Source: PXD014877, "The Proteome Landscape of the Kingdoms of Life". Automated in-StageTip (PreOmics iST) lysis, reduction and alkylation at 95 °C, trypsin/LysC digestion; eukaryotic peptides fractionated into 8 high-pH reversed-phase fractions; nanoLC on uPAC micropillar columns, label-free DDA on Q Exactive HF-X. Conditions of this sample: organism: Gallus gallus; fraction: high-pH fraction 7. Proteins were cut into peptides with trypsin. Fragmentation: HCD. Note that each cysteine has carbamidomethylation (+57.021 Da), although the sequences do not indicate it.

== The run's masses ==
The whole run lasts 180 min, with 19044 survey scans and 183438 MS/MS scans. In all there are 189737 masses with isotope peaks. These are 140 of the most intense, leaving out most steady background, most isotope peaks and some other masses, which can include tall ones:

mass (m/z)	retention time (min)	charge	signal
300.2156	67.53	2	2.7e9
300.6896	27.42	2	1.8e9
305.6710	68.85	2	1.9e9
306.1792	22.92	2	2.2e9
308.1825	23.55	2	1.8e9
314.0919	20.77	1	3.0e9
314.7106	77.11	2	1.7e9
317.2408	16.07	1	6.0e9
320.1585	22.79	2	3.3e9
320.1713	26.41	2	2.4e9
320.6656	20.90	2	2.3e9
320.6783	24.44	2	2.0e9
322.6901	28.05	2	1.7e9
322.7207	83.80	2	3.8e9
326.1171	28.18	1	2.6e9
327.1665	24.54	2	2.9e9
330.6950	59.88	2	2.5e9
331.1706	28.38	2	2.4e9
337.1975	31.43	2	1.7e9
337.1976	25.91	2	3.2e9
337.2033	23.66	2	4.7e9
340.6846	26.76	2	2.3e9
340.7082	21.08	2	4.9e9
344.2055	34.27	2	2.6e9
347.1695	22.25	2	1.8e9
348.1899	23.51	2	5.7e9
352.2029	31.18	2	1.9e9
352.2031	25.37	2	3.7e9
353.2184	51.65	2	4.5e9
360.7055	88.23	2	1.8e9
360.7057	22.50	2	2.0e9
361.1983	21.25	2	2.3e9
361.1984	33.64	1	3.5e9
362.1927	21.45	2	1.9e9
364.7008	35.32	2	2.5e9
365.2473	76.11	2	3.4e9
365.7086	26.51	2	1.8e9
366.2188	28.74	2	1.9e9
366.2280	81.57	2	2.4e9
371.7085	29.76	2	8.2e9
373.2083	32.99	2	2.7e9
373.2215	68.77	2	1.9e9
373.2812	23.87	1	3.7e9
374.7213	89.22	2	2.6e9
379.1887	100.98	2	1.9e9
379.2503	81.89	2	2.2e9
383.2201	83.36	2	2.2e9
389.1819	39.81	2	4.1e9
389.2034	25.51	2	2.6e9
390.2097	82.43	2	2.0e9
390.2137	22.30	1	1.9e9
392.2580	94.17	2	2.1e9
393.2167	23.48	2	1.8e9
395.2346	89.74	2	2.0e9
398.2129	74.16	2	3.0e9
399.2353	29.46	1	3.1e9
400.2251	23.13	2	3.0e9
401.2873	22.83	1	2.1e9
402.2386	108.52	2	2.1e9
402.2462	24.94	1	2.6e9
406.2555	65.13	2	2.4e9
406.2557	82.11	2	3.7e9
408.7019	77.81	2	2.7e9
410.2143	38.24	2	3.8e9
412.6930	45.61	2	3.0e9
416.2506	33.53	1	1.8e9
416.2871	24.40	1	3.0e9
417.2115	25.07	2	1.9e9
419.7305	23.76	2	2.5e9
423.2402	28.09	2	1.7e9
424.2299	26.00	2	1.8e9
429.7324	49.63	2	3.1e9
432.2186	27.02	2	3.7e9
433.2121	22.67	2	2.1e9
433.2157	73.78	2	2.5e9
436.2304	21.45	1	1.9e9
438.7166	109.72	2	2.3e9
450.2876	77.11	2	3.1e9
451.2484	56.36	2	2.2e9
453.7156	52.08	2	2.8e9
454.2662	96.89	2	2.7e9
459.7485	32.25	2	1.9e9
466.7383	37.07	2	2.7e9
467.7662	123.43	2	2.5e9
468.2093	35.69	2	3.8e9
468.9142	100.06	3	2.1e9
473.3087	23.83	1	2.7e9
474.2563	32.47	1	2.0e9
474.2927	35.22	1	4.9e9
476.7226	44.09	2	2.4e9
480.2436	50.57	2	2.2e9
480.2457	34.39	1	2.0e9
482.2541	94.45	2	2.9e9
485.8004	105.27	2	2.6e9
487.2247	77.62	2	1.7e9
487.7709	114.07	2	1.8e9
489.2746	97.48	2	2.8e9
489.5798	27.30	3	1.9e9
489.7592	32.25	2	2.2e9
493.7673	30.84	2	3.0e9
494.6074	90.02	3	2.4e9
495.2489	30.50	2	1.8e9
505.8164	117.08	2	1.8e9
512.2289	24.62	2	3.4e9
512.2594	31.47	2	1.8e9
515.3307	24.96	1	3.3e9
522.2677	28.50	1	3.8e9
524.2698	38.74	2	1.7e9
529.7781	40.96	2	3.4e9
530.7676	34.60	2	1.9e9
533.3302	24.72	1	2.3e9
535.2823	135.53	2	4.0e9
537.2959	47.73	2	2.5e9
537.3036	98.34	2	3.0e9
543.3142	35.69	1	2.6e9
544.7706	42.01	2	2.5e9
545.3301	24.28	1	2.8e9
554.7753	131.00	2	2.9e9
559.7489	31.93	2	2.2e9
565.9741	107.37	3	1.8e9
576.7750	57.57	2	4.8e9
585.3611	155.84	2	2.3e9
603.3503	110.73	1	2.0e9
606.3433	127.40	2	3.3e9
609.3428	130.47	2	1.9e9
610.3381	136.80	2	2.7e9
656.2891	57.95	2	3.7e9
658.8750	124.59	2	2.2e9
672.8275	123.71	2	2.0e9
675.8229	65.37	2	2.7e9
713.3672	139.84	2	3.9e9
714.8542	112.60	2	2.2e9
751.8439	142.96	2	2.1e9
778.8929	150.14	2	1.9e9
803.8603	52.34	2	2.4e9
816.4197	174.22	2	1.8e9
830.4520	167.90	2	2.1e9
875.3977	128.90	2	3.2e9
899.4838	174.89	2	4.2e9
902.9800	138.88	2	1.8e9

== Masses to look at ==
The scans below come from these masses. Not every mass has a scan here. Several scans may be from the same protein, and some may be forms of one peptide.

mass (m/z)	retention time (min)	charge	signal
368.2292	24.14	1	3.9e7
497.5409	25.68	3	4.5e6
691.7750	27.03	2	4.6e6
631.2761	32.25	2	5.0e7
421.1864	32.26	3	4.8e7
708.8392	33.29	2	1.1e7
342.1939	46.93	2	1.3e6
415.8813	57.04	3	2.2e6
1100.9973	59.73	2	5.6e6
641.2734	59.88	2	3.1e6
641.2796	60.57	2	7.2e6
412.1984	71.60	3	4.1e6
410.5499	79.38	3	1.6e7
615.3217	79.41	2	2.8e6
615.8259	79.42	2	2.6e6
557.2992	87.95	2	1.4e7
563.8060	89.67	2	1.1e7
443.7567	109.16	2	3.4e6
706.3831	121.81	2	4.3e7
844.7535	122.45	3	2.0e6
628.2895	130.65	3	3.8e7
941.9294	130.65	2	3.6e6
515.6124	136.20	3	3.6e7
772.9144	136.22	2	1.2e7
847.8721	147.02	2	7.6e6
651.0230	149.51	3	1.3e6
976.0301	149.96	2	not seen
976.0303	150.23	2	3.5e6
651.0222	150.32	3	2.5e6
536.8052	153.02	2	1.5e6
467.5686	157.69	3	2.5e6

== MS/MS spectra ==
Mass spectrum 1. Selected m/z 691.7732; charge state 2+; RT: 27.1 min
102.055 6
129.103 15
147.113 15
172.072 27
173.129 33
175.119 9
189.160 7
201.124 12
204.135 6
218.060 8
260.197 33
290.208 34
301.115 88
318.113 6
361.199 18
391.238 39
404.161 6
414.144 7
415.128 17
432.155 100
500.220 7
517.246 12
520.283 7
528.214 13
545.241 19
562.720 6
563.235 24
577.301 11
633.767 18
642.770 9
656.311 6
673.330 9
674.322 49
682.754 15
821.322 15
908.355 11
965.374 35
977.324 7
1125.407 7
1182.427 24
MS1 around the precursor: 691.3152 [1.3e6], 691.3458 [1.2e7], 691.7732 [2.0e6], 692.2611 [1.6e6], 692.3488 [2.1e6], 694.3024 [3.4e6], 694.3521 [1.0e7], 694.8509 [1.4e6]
First choice: SLGCGSEEGGCGGR
Reliability: high
Protein: Sterol regulatory element-binding protein cleavage-activating protein (SCAP, A0A3Q3ANV4)
Peak labels: 102.055 [Imm-E], 173.129 [a2], 175.119 [y1], 201.124 [b2], 563.235 [y6], 821.322 [y8], 908.355 [y9], 965.374 [y10], 1125.407 [y11], 1182.427 [y12]

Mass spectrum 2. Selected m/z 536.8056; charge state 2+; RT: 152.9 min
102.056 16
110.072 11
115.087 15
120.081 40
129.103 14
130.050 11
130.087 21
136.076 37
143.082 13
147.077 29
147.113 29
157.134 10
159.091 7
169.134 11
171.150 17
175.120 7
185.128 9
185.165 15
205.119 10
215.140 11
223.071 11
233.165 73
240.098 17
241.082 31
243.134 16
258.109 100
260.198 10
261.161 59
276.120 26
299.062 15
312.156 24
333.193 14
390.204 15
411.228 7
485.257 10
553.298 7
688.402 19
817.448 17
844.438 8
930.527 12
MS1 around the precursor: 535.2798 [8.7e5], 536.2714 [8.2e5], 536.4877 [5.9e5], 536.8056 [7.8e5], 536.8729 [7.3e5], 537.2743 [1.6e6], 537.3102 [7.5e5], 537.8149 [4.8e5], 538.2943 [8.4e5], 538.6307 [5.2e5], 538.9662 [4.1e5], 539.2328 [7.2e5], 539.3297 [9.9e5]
First choice: AALELELWK
Reliability: high
Protein: Centrosomal protein of 120 kDa (CEP120, A0A8V0X509)
Peak labels: 102.056 [Imm-E], 115.087 [a2], 129.103 [y1-H2O], 130.087 [y1-NH3], 143.082 [b2], 147.113 [y1], 159.091 [Imm-W], 333.193 [y2], 688.402 [y5], 817.448 [y6], 930.527 [y7]

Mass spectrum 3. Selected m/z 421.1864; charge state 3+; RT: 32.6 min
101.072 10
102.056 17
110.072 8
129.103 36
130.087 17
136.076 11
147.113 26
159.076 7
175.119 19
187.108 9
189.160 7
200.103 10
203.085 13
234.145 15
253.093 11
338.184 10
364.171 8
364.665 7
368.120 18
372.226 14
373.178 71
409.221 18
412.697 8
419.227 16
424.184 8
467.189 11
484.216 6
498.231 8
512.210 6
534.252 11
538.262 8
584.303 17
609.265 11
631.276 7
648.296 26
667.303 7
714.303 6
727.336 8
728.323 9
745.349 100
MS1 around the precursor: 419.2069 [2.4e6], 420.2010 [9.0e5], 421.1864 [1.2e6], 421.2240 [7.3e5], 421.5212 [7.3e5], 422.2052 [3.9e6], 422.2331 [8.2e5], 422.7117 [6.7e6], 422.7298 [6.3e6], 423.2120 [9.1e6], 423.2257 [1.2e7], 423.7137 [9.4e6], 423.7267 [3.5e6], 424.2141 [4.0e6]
First choice: DHDVQEEAYR
Reliability: high
Protein: Pseudouridylate synthase 1 homolog (PUS1, A0A8V0ZXM5)
Peak labels: 101.072 [Imm-Q], 102.056 [Imm-E], 110.072 [Imm-H], 136.076 [Imm-Y], 175.119 [y1], 253.093 [b2], 338.184 [y2], 368.120 [b3], 409.221 [y3], 467.189 [b4], 538.262 [y4], 631.276 [precursor(2+)], 667.303 [y5]

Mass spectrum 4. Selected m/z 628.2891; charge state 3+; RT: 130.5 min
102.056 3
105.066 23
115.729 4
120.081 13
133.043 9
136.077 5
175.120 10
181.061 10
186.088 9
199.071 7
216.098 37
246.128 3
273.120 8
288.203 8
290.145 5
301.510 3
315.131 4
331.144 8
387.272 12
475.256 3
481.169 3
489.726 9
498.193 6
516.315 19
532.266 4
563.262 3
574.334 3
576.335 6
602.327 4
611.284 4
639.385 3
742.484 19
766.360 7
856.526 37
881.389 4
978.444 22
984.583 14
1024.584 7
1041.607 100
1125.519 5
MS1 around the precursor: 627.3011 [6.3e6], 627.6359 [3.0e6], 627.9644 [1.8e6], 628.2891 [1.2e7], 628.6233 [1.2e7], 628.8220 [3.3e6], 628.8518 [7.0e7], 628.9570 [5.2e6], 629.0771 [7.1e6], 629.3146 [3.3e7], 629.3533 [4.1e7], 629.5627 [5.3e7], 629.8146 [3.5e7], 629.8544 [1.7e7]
First choice: LGCLNAEFPDSFGHYR
Reliability: fairly high
Protein: Alpha-1,6-mannosyl-glycoprotein 2-beta-N-acetylglucosaminyltransferase (MGAT2, A0A8V0ZJD2)
Peak labels: 102.056 [Imm-E], 120.081 [Imm-F], 133.043 [Imm-C(cam)], 136.077 [Imm-Y], 175.120 [y1], 331.144 [b3], 489.726 [y8(2+)], 532.266 [y4], 563.262 [y9(2+)], 766.360 [y6], 881.389 [y7], 978.444 [y8], 1125.519 [y9]

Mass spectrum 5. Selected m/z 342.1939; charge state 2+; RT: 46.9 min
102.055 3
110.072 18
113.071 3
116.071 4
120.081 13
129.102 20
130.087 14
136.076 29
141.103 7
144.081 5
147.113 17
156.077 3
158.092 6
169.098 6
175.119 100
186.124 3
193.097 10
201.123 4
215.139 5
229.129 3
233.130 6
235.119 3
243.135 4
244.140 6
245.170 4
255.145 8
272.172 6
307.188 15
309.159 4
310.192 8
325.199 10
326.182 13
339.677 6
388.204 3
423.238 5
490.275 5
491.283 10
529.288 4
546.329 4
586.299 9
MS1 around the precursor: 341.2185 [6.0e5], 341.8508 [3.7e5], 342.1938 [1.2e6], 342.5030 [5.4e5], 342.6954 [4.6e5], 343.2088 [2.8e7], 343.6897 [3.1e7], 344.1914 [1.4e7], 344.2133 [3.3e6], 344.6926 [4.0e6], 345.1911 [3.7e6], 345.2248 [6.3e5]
First choice: not identified

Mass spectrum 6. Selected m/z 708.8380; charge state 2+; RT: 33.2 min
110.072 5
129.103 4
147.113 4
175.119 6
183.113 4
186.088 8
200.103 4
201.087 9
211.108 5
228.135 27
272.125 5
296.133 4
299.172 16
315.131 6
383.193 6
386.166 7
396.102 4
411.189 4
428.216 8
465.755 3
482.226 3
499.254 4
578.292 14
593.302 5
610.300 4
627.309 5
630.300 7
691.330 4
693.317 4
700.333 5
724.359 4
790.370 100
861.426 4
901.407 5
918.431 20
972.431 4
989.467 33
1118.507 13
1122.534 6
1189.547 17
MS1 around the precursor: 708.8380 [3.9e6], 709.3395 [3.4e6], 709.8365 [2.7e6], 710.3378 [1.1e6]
First choice: LNAEAQPDQTSSR
Reliability: high
Protein: Sterol regulatory element-binding protein cleavage-activating protein (SCAP, A0A3Q3ANV4)
Peak labels: 175.119 [y1], 186.088 [internal NA], 200.103 [internal AQ], 201.087 [internal AE], 211.108 [b2-NH3], 228.135 [b2], 272.125 [internal AEA], 299.172 [b3], 315.131 [internal NAE], 386.166 [internal NAEA], 411.189 [b4-NH3], 428.216 [b4], 482.226 [b5-NH3], 499.254 [b5], 578.292 [y5], 627.309 [b6], 693.317 [y6], 700.333 [precursor-NH3(2+)], 724.359 [b7], 790.370 [y7], 901.407 [y8-NH3], 918.431 [y8], 972.431 [y9-NH3], 989.467 [y9], 1118.507 [y10], 1189.547 [y11]

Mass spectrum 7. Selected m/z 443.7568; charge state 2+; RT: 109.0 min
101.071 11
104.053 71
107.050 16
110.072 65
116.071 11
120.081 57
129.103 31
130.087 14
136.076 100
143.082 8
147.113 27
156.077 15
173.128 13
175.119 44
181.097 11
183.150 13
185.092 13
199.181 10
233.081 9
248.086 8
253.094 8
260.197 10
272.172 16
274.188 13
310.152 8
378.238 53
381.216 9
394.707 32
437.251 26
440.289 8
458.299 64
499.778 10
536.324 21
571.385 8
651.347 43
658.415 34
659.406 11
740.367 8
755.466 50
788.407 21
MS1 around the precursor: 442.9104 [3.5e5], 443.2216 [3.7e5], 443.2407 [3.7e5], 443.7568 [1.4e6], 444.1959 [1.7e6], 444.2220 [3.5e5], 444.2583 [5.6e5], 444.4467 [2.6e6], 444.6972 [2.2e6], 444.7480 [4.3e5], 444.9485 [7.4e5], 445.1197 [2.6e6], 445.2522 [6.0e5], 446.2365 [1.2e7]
First choice: MPSLTPLK
Reliability: medium
Not ruled out: MPSIPTLK (very low)
Peak labels for the first candidate: 104.053 [Imm-M], 129.103 [y1-H2O], 130.087 [y1-NH3], 147.113 [y1], 260.197 [y2], 378.238 [y7(2+)], 440.289 [y4-H2O], 458.299 [y4], 571.385 [y5], 658.415 [y6], 755.466 [y7]

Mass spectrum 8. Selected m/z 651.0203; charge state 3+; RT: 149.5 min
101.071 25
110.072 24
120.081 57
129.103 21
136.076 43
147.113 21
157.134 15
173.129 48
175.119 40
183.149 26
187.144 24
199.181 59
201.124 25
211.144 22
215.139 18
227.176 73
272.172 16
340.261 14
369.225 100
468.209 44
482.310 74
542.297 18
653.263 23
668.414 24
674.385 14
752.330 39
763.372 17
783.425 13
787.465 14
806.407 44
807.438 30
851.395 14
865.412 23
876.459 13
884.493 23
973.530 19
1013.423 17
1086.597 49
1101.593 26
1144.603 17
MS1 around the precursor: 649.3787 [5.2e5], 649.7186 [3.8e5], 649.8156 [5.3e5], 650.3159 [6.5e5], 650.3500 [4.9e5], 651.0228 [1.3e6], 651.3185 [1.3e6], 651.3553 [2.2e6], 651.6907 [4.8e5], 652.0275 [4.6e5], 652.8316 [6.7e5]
First choice: IILPPSGEPYTDSVLPPR
Reliability: high
Protein: MIA SH3 domain ER export factor 2 (MIA2, A0A8V0XYE4)
Peak labels: 136.076 [Imm-Y], 175.119 [y1], 183.149 [internal LP-CO], 199.181 [a2], 211.144 [internal LP], 227.176 [b2], 272.172 [y2], 340.261 [b3], 369.225 [y3], 468.209 [internal PPSGE], 482.310 [y4], 668.414 [y6], 806.407 [y15(2+)], 884.493 [y8], 1144.603 [y10]

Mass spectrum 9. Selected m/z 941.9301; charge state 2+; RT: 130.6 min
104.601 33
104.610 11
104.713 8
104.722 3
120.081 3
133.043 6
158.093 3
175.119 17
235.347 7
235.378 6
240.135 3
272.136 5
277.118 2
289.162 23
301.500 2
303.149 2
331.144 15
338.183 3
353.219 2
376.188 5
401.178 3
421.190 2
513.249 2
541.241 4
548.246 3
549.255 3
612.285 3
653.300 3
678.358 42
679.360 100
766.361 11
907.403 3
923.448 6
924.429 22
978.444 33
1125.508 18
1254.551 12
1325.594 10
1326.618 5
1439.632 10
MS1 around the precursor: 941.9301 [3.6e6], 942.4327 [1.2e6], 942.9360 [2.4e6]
Same neutral mass as scan 4, at another charge and at about the same time. The peaks in common include scan 4's b3, y1, y6, y8 and y9.
First choice: LGCLNAEFPDSFGHYR
Reliability: high
Protein: Alpha-1,6-mannosyl-glycoprotein 2-beta-N-acetylglucosaminyltransferase (MGAT2, A0A8V0ZJD2)
Peak labels: 120.081 [Imm-F], 133.043 [Imm-C(cam)], 158.093 [y1-NH3], 175.119 [y1], 303.149 [a3], 331.144 [b3], 338.183 [y2], 541.241 [b5-NH3], 612.285 [b6-NH3], 766.361 [y6], 978.444 [y8], 1125.508 [y9], 1254.551 [y10], 1325.594 [y11], 1439.632 [y12]

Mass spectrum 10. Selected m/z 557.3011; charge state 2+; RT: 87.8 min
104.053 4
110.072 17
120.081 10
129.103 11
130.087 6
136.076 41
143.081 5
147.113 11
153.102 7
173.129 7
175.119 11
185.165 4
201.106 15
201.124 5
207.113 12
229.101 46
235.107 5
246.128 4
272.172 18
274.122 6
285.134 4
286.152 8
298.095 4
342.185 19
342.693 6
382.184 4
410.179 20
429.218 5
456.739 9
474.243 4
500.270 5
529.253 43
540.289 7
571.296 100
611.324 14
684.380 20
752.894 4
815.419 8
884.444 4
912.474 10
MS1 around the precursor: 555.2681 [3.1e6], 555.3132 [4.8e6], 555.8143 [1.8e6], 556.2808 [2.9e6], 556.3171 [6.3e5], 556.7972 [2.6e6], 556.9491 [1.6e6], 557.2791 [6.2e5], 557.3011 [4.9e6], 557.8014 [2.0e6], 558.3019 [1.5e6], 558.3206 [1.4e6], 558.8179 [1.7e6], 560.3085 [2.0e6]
First choice: LSPMLPGAGGGR selected as M+1
Reliability: high
Protein: MIA SH3 domain ER export factor 2 (MIA2, A0A8V0XYE4)
Peak labels: 104.053 [Imm-M], 173.129 [a2], 175.119 [y1], 201.124 [b2], 286.152 [y7(2+)], 342.185 [internal PML], 342.693 [y8(2+)], 429.218 [b4], 456.739 [y10(2+)], 474.243 [y6], 571.296 [y7], 684.380 [y8], 815.419 [y9], 912.474 [y10]

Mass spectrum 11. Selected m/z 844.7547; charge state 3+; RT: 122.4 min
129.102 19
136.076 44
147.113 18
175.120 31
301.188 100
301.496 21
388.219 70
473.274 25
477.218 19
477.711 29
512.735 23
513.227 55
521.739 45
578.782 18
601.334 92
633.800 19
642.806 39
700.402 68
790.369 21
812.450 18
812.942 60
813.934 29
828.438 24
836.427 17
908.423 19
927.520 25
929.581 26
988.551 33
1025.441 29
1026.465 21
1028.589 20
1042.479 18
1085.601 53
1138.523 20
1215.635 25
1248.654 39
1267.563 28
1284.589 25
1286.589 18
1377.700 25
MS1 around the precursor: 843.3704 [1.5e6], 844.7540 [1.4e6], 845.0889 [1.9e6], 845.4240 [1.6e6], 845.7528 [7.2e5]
First choice: unidentified

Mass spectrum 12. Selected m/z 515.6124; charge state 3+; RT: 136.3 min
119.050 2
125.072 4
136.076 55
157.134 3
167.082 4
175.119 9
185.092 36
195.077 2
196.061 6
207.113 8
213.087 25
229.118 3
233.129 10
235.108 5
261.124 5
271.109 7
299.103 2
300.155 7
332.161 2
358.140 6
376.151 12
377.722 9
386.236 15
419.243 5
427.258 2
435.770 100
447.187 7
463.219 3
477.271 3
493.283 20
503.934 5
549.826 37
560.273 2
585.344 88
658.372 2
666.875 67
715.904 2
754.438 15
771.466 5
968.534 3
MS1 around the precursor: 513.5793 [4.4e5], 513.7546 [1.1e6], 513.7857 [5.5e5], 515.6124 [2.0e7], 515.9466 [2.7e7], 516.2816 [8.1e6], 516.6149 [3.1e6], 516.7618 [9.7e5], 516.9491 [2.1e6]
First choice: DPYALDVPVRPFR
Reliability: high
Protein: MIA SH3 domain ER export factor 2 (MIA2, A0A8V0XYE4)
Peak labels: 136.076 [Imm-Y], 175.119 [y1], 185.092 [a2], 195.077 [b2-H2O], 207.113 [internal YA-CO], 213.087 [b2], 229.118 [internal LD], 233.129 [internal PY-CO], 235.108 [internal YA], 261.124 [internal PY], 300.155 [internal ALD], 332.161 [internal PYA], 358.140 [b3-H2O], 376.151 [b3], 377.722 [y6-NH3(2+)], 386.236 [y6(2+)], 419.243 [y3], 427.258 [y7-NH3(2+)], 435.770 [y7(2+)], 447.187 [b4], 463.219 [internal YALD], 477.271 [y12(3+)], 493.283 [y8(2+)], 549.826 [y9(2+)], 560.273 [b5], 585.344 [y10(2+)], 666.875 [y11(2+)], 754.438 [y6-NH3], 771.466 [y6], 968.534 [y8-NH3]

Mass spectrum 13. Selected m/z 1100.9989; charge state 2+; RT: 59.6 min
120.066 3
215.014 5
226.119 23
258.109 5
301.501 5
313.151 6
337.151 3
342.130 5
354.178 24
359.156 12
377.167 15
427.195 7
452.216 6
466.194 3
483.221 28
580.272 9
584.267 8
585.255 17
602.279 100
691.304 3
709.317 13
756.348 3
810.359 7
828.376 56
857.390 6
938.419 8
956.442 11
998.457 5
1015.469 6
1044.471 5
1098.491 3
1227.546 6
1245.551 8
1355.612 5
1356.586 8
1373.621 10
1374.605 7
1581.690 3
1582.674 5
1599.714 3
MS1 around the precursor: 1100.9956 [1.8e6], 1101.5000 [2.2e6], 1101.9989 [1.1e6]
First choice: IESPQSNTSATEQPEPQQET
Reliability: fairly high
Protein: MIA SH3 domain ER export factor 2 (MIA2, A0A8V0XYE4)
Peak labels: 120.066 [y1], 226.119 [internal PQ], 258.109 [internal EQ], 313.151 [internal SPQ], 354.178 [internal PQQ], 359.156 [y3-H2O], 377.167 [y3], 427.195 [internal PQSN], 452.216 [internal QPEP], 483.221 [internal EPQQ], 580.272 [internal PEPQQ], 584.267 [y5-H2O], 585.255 [y5-NH3], 602.279 [y5], 709.317 [internal PEPQQE], 756.348 [b7], 810.359 [y7-H2O], 828.376 [y7], 938.419 [y8-H2O], 956.442 [y8], 1015.469 [b10], 1227.546 [b12-H2O], 1245.551 [b12], 1355.612 [b13-H2O], 1356.586 [b13-NH3], 1373.621 [b13], 1581.690 [b15-H2O], 1582.674 [b15-NH3], 1599.714 [b15]

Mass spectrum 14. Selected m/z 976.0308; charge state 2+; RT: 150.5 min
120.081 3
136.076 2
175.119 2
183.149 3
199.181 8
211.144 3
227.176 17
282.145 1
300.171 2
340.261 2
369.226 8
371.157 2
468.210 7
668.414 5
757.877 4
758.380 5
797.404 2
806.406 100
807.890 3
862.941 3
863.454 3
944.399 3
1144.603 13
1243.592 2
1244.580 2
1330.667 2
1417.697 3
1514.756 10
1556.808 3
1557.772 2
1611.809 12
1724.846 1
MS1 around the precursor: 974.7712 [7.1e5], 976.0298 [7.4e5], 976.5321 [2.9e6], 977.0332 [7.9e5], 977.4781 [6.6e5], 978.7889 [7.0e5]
The same neutral mass as scan 8, in a different charge state. The peaks in common include scan 8's b2, b3, y1, y3, y6, y10 and y15(2+).
First choice: IILPPSGEPYTDSVLPPR
Reliability: high
Protein: MIA SH3 domain ER export factor 2 (MIA2, A0A8V0XYE4)
Peak labels: 136.076 [Imm-Y], 175.119 [y1], 183.149 [internal LP-CO], 199.181 [a2], 211.144 [internal LP], 227.176 [b2], 282.145 [internal PPS], 340.261 [b3], 369.226 [y3], 371.157 [internal PSGE], 468.210 [internal PPSGE], 668.414 [y6], 757.877 [y14(2+)], 758.380 [y14(2+) iso1], 797.404 [y15-H2O(2+)], 806.406 [y15(2+)], 862.941 [y16(2+)], 1144.603 [y10], 1330.667 [y12], 1417.697 [y13], 1514.756 [y14], 1611.809 [y15]

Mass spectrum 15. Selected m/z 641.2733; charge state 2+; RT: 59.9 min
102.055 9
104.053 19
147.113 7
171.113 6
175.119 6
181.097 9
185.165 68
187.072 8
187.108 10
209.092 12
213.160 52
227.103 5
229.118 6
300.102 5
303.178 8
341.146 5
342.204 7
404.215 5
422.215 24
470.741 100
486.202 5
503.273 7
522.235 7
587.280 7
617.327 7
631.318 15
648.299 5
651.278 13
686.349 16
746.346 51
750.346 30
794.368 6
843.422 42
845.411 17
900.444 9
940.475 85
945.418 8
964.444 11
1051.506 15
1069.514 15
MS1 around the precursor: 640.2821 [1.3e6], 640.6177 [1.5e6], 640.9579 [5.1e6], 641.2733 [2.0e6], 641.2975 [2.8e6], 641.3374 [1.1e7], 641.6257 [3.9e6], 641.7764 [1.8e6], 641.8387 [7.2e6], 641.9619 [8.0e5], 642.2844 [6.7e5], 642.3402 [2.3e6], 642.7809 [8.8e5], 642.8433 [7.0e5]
First choice: EGMDVVEAM(ox)ER
Reliability: fairly high
Protein: Peptidyl-prolyl cis-trans isomerase (LOC613401, G3X8B1, Bos taurus)
Peak labels: 102.055 [a1], 104.053 [Imm-M], 175.119 [y1], 187.072 [b2], 300.102 [b3-H2O], 522.235 [y4], 587.280 [y5-CH4SO], 651.278 [y5], 686.349 [y6-CH4SO], 750.346 [y6], 900.444 [y8-CH4SO], 964.444 [y8]
Probable second peptide in the scan: IVEPPENVQEK, charge 2, m/z 641.34; its peaks: 147.113 [y1], 213.160 [b2], 342.204 [b3], 404.215 [y3], 617.327 [y5], 843.422 [y7], 940.475 [y8], 1069.514 [y9]

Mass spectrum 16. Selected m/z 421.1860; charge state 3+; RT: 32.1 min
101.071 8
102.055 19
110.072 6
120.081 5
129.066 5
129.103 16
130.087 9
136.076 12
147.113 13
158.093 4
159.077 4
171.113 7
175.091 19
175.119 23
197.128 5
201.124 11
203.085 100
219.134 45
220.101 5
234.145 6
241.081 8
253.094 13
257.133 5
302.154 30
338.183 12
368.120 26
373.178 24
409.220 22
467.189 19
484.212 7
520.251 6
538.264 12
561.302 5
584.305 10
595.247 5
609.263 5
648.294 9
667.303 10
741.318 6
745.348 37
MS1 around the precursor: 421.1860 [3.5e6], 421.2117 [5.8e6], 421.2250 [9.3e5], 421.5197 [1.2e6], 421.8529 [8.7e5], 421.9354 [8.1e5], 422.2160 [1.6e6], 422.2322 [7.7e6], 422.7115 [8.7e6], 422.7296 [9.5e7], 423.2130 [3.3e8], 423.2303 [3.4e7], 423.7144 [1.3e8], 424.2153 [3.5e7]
The same precursor as scan 3. The peaks in common include scan 3's b2, b3, b4, y1, y2, y3, y4 and y5.
First choice: DHDVQEEAYR
Reliability: high
Protein: Pseudouridylate synthase 1 homolog (PUS1, A0A8V0ZXM5)
Peak labels: 101.071 [Imm-Q], 102.055 [Imm-E], 110.072 [Imm-H], 136.076 [Imm-Y], 158.093 [y1-NH3], 175.119 [y1], 253.094 [b2], 338.183 [y2], 368.120 [b3], 409.220 [y3], 467.189 [b4], 520.251 [y4-H2O], 538.264 [y4], 595.247 [b5], 667.303 [y5]

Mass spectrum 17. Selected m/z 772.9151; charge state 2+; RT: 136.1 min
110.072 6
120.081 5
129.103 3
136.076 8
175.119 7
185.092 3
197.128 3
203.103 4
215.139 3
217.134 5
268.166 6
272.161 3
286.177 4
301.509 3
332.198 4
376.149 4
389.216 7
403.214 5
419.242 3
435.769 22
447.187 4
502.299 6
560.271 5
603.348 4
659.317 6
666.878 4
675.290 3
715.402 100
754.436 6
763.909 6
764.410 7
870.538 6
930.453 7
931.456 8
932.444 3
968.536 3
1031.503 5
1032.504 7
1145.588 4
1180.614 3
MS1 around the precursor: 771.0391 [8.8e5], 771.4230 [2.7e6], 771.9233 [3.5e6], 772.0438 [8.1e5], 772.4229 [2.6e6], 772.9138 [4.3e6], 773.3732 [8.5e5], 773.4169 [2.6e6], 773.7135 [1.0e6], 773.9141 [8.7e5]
The same neutral mass as scan 12, at another charge and at about the same time. The peaks in common include that scan's b3, b4, b5, y1, y3, y7(2+) and y11(2+).
First choice: DPYALDVPVRPFR
Reliability: high
Protein: MIA SH3 domain ER export factor 2 (MIA2, A0A8V0XYE4)
Peak labels: 120.081 [Imm-F], 136.076 [Imm-Y], 175.119 [y1], 185.092 [a2], 197.128 [internal VP], 376.149 [b3], 419.242 [y3], 435.769 [y7(2+)], 447.187 [b4], 560.271 [b5], 666.878 [y11(2+)], 675.290 [b6], 715.402 [y12(2+)], 754.436 [y6-NH3], 763.909 [precursor-H2O(2+)], 764.410 [precursor-NH3(2+)], 870.538 [y7], 968.536 [y8-NH3]

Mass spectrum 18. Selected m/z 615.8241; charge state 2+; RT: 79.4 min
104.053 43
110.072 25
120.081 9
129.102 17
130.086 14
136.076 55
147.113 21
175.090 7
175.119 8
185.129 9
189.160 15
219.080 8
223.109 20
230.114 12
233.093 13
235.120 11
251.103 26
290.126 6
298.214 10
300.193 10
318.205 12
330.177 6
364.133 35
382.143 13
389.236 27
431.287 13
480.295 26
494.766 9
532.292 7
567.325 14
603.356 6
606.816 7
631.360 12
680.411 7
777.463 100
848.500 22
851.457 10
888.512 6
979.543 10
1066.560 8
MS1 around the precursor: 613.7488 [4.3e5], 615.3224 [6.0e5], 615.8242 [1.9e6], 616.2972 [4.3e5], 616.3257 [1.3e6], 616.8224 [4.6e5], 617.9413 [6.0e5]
First choice: YSMAPLSPHVK selected as M+1
Reliability: high
Protein: Alpha-1,6-mannosyl-glycoprotein 2-beta-N-acetylglucosaminyltransferase (MGAT2, A0A8V0ZJD2)
Peak labels: 104.053 [Imm-M], 110.072 [Imm-H], 129.102 [y1-H2O], 130.086 [y1-NH3], 136.076 [Imm-Y], 147.113 [y1], 219.080 [internal SM], 223.109 [a2], 233.093 [b2-H2O], 235.120 [internal PH], 251.103 [b2], 364.133 [b3-H2O], 382.143 [b3], 389.236 [y7(2+)], 480.295 [y4], 532.292 [internal PLSPH], 567.325 [y5], 631.360 [internal PLSPHV], 680.411 [y6], 777.463 [y7], 848.500 [y8], 979.543 [y9]

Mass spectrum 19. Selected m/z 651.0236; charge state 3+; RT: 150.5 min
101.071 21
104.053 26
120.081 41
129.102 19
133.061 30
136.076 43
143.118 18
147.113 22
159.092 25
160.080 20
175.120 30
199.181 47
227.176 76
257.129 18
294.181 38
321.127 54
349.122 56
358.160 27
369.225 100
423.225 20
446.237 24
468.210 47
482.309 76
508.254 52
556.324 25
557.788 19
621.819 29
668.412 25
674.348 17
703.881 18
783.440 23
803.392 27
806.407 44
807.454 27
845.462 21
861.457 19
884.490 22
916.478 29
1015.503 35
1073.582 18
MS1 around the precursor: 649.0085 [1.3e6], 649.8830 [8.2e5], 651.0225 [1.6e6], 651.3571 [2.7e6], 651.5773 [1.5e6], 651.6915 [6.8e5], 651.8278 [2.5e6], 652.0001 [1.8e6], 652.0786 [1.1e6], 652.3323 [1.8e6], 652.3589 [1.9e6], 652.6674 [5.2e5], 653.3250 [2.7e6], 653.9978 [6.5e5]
The same neutral mass as scan 14, in a different charge state and at about the same time. Shared peaks include that scan's b2, y1, y3, y6 and y15(2+).
First choice: IILPPSGEPYTDSVLPPR
Reliability: high
Protein: MIA SH3 domain ER export factor 2 (MIA2, A0A8V0XYE4)
Peak labels: 136.076 [Imm-Y], 175.120 [y1], 199.181 [a2], 227.176 [b2], 369.225 [y3], 468.210 [internal PPSGE], 482.309 [y4], 668.412 [y6], 783.440 [y7], 806.407 [y15(2+)], 884.490 [y8]
Probable second peptide in the scan: LHAHNAELEVQMSQVLEEVGNQK, charge 4, m/z 651.58; its peaks: 147.113 [y1], 446.237 [y4], 674.348 [y6], 803.392 [y7], 916.478 [y8], 1015.503 [b9]

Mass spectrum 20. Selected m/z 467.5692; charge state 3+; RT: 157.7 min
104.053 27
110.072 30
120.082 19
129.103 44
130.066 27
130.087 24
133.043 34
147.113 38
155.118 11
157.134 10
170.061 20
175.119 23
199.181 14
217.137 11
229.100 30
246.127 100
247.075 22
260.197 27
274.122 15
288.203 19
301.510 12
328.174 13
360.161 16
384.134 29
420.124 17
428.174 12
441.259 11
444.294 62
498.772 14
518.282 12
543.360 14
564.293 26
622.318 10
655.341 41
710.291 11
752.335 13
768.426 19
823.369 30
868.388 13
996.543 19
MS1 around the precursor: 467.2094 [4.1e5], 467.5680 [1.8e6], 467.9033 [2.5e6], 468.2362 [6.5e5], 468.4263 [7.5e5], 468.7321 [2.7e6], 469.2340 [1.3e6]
First choice: CLMDLLHEELK
Reliability: high
Protein: Ubiquitin carboxyl-terminal hydrolase (USP33, A0A8V0ZQA0)
Peak labels: 104.053 [Imm-M], 110.072 [Imm-H], 129.103 [y1-H2O], 130.087 [y1-NH3], 133.043 [a1], 147.113 [y1], 246.127 [a2], 247.075 [internal MD], 260.197 [y2], 274.122 [b2], 328.174 [y5(2+)], 360.161 [internal LMD], 441.259 [y7(2+)], 498.772 [y8(2+)], 518.282 [y4], 564.293 [y9(2+)], 655.341 [y5], 768.426 [y6], 996.543 [y8]

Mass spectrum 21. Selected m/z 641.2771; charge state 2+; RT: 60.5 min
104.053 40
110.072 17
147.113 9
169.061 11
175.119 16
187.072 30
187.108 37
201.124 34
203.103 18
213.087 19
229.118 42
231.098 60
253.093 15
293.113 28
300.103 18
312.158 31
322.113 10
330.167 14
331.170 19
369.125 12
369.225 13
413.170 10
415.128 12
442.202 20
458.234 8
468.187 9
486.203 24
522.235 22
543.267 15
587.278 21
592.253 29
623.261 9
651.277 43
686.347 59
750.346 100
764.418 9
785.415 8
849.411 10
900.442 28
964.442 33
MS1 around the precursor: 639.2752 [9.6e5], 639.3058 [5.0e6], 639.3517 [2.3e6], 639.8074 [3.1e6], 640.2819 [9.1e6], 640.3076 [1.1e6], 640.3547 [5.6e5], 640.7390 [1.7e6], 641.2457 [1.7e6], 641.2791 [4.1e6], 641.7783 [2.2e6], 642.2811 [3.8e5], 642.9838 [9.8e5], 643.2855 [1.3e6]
The same precursor as scan 15. The peaks in common include scan 15's b2, y1, y4, y5, y6 and y8.
First choice: EGMDVVEAM(ox)ER
Reliability: high
Protein: Peptidyl-prolyl cis-trans isomerase (LOC613401, G3X8B1, Bos taurus)
Peak labels: 104.053 [Imm-M], 169.061 [b2-H2O], 175.119 [y1], 187.072 [b2], 300.103 [b3-H2O], 415.128 [b4-H2O], 458.234 [y4-CH4SO], 522.235 [y4], 587.278 [y5-CH4SO], 651.277 [y5], 686.347 [y6-CH4SO], 750.346 [y6], 785.415 [y7-CH4SO], 849.411 [y7], 900.442 [y8-CH4SO], 964.442 [y8]

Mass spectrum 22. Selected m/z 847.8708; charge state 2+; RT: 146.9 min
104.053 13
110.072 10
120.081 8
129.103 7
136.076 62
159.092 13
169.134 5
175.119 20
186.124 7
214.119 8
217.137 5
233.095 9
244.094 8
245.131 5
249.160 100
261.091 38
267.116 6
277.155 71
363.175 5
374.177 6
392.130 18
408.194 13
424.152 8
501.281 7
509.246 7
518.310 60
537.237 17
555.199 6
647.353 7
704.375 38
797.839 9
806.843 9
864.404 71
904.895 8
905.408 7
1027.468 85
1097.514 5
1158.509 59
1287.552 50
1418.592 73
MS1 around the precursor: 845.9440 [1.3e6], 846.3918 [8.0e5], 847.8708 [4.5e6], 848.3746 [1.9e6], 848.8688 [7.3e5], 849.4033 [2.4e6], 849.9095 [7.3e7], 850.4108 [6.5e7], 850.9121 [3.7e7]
First choice: YIMEMYCGEPFVR
Reliability: high
Protein: Pseudouridylate synthase 1 homolog (PUS1, A0A8V0ZXM5)
Peak labels: 104.053 [Imm-M], 120.081 [Imm-F], 136.076 [Imm-Y], 175.119 [y1], 217.137 [internal IM-CO], 233.095 [internal ME-CO], 245.131 [internal IM], 249.160 [a2], 261.091 [internal ME], 277.155 [b2], 374.177 [internal IME], 392.130 [internal MEM], 408.194 [b3], 424.152 [internal EMY], 501.281 [y4-NH3], 509.246 [a4], 518.310 [y4], 537.237 [b4], 555.199 [internal MEMY], 647.353 [y5], 704.375 [y6], 864.404 [y7], 1027.468 [y8], 1158.509 [y9], 1287.552 [y10], 1418.592 [y11]

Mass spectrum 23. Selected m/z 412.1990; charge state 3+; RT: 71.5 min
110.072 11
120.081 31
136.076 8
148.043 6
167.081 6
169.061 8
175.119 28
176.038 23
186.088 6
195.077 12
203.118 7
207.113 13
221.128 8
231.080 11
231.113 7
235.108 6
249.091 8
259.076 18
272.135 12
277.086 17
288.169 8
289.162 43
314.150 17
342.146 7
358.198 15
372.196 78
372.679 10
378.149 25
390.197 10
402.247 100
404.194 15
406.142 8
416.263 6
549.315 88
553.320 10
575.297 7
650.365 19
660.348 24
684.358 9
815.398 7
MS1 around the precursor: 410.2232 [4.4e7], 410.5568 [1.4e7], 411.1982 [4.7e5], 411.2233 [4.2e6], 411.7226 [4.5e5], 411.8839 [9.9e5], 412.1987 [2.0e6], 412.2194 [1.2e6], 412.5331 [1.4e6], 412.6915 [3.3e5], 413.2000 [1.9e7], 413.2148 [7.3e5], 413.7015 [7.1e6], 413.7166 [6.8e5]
First choice: GQSFMMHQIR
Reliability: high
Protein: Pseudouridylate synthase 1 homolog (PUS1, A0A8V0ZXM5)
Peak labels: 110.072 [Imm-H], 120.081 [Imm-F], 169.061 [b2-NH3], 175.119 [y1], 186.088 [b2], 416.263 [y3], 553.320 [y4], 684.358 [y5], 815.398 [y6]

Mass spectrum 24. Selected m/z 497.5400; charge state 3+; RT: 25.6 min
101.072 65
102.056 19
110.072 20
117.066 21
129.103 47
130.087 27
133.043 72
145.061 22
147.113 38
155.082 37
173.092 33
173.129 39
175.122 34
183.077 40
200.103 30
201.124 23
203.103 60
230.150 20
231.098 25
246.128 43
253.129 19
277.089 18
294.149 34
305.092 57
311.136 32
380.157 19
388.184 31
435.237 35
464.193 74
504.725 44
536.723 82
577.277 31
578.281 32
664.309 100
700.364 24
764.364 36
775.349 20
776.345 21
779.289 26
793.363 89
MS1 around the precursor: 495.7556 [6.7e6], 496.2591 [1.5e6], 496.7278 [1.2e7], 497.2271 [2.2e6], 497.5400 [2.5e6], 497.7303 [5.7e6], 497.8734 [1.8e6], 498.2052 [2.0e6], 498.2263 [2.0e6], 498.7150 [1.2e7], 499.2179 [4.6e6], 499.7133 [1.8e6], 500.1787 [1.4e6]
First choice: SGCIPENHGEDM(ox)K selected as M+1
Reliability: fairly high
Protein: Pseudouridylate synthase 1 homolog (PUS1, A0A8V0ZXM5)
Peak labels: 102.056 [Imm-E], 110.072 [Imm-H], 117.066 [a2], 129.103 [y1-H2O], 130.087 [y1-NH3], 133.043 [Imm-C(cam)], 145.061 [b2], 147.113 [y1], 230.150 [y2-CH4SO], 294.149 [y2], 305.092 [b3], 504.725 [y9-CH4SO(2+)], 536.723 [y9(2+)]

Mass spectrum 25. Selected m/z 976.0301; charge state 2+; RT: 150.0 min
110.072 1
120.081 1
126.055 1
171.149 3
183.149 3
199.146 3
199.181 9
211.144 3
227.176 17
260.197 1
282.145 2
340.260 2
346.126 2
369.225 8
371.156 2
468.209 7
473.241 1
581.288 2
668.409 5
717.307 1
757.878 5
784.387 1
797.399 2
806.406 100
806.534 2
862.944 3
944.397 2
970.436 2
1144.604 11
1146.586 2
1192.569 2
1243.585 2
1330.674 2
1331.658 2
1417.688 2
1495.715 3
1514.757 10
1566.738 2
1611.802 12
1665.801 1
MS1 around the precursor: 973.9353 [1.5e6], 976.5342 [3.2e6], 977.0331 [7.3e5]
Same precursor as scan 14. Recurring here: that scan's y10, y12, y13, y14, y14(2+), y15, y15(2+) and y16(2+).
First choice: IILPPSGEPYTDSVLPPR
Reliability: fairly high
Protein: MIA SH3 domain ER export factor 2 (MIA2, A0A8V0XYE4)
Peak labels: 183.149 [internal LP-CO], 199.181 [a2], 211.144 [internal LP], 227.176 [b2], 282.145 [internal PPS], 340.260 [b3], 369.225 [y3], 371.156 [internal PSGE], 468.209 [internal PPSGE], 668.409 [y6], 757.878 [y14(2+)], 797.399 [y15-H2O(2+)], 806.406 [y15(2+)], 862.944 [y16(2+)], 1144.604 [y10], 1330.674 [y12], 1417.688 [y13], 1514.757 [y14], 1611.802 [y15]

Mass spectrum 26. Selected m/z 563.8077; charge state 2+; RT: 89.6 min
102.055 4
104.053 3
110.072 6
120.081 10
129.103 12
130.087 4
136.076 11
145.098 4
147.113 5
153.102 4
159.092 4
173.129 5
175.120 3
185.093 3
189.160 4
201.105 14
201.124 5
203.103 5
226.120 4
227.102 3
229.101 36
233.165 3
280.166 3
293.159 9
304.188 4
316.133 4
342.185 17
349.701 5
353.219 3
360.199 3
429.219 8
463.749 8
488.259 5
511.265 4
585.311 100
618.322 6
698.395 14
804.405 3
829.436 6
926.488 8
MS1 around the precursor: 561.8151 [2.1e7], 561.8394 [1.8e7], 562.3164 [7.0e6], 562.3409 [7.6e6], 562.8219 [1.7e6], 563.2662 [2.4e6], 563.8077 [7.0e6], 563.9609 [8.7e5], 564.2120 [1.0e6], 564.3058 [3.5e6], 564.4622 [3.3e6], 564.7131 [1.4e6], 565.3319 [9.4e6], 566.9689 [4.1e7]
First choice: LSPMLPGAGGGR(me)
Reliability: low
Protein: MIA SH3 domain ER export factor 2 (MIA2, A0A8V0XYE4), if the peptide is right
Peak labels: 104.053 [Imm-M], 173.129 [a2], 185.093 [internal SP], 201.105 [internal PM-CO], 201.124 [b2], 226.120 [internal PGA], 229.101 [internal PM], 280.166 [b3-H2O], 293.159 [y7(2+)], 316.133 [internal SPM], 342.185 [internal PML], 349.701 [y8(2+)], 360.199 [y4], 429.219 [b4], 463.749 [y10(2+)], 488.259 [y6], 585.311 [y7], 698.395 [y8], 829.436 [y9], 926.488 [y10]

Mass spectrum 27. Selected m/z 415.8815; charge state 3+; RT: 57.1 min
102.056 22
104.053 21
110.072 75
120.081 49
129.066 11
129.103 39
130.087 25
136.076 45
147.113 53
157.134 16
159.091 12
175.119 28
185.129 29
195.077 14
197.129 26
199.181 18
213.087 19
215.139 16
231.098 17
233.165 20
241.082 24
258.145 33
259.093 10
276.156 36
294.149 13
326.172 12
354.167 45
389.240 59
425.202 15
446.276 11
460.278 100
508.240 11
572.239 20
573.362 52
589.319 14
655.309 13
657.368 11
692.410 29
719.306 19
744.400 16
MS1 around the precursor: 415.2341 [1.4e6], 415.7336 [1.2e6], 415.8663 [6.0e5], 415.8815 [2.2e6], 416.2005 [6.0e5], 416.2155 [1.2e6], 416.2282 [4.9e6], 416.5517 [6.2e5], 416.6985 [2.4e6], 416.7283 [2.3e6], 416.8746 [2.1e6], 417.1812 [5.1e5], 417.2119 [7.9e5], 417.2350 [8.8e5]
First choice: AIQDEIDALEK selected as M+1
Reliability: medium
Peak labels: 102.056 [Imm-E], 129.103 [y1-H2O], 130.087 [y1-NH3], 147.113 [y1], 157.134 [a2], 185.129 [b2], 258.145 [y2-H2O], 276.156 [y2], 389.240 [y3], 460.278 [y4]

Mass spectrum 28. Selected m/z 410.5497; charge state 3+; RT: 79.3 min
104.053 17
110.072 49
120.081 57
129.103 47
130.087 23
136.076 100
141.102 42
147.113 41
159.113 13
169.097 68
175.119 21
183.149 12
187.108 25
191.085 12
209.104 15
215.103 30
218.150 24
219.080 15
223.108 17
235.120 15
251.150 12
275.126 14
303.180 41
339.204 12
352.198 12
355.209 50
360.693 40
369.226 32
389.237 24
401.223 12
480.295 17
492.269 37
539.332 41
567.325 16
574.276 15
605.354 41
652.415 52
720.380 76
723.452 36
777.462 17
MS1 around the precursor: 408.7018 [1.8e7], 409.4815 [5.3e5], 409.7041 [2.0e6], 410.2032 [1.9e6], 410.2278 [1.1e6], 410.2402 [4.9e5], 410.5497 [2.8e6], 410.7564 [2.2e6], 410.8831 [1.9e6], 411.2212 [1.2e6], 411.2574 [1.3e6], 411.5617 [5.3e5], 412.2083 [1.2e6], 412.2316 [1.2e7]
First choice: YSMAPLSPHVK
Reliability: fairly high
Protein: Alpha-1,6-mannosyl-glycoprotein 2-beta-N-acetylglucosaminyltransferase (MGAT2, A0A8V0ZJD2)
Peak labels: 104.053 [Imm-M], 110.072 [Imm-H], 129.103 [y1-H2O], 130.087 [y1-NH3], 136.076 [Imm-Y], 147.113 [y1], 223.108 [a2], 389.237 [y7(2+)], 480.295 [y4], 567.325 [y5], 777.462 [y7]

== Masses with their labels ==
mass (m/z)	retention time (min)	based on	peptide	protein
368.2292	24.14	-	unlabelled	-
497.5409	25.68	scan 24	SGCIPENHGEDM(ox)K selected as M+1	PUS1
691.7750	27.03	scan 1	SLGCGSEEGGCGGR	SCAP
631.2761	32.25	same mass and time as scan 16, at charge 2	DHDVQEEAYR	PUS1
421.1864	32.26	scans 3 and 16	DHDVQEEAYR	PUS1
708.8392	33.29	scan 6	LNAEAQPDQTSSR	SCAP
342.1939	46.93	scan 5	unlabelled	-
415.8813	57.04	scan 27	AIQDEIDALEK selected as M+1 (uncertain)	-
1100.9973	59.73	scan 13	IESPQSNTSATEQPEPQQET	MIA2
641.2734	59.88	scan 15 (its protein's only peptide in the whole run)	EGMDVVEAM(ox)ER	Peptidyl-prolyl cis-trans isomerase (G3X8B1) (rests on one peptide)
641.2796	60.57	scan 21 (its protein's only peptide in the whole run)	EGMDVVEAM(ox)ER	Peptidyl-prolyl cis-trans isomerase (G3X8B1) (rests on one peptide)
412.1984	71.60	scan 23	GQSFMMHQIR	PUS1
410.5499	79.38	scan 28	YSMAPLSPHVK	MGAT2
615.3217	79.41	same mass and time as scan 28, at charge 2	YSMAPLSPHVK	MGAT2
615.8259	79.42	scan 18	YSMAPLSPHVK selected as M+1	MGAT2
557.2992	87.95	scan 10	LSPMLPGAGGGR selected as M+1	MIA2
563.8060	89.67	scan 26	LSPMLPGAGGGR(me) (only a guess)	MIA2, if the peptide is right
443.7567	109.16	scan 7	MPSLTPLK (uncertain)	-
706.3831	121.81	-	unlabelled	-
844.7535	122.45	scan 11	unlabelled	-
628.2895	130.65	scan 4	LGCLNAEFPDSFGHYR	MGAT2
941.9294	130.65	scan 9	LGCLNAEFPDSFGHYR	MGAT2
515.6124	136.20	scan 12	DPYALDVPVRPFR	MIA2
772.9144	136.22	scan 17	DPYALDVPVRPFR	MIA2
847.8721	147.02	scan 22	YIMEMYCGEPFVR	PUS1
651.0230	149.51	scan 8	IILPPSGEPYTDSVLPPR	MIA2
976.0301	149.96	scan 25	IILPPSGEPYTDSVLPPR	MIA2
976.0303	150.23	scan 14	IILPPSGEPYTDSVLPPR	MIA2
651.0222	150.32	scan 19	IILPPSGEPYTDSVLPPR	MIA2
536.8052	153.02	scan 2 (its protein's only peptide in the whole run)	AALELELWK	CEP120 (rests on one peptide)
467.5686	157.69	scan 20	CLMDLLHEELK	USP33

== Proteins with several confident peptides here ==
- Scans 1 and 6: 2 peptides of Sterol regulatory element-binding protein cleavage-activating protein (SCAP, A0A3Q3ANV4). These scans cover residues 708-720 and 965-978 of its 1316 residues.
- Scans 3, 16, 22, 23 and 24: 4 peptides of Pseudouridylate synthase 1 homolog (PUS1, A0A8V0ZXM5). These scans cover residues 103-115, 194-203, 242-254 and 266-275 of its 409 residues.
- Scans 4, 9, 18 and 28: 2 peptides of Alpha-1,6-mannosyl-glycoprotein 2-beta-N-acetylglucosaminyltransferase (MGAT2, A0A8V0ZJD2). These scans cover residues 135-150 and 345-355 of its 375 residues.
- Scans 8, 10, 12, 13, 14, 17, 19 and 25: 4 peptides of MIA SH3 domain ER export factor 2 (MIA2, A0A8V0XYE4). These scans cover residues 1085-1097, 1130-1141, 1189-1206 and 1369-1388 of its 1388 residues. Scan 26 may belong here too.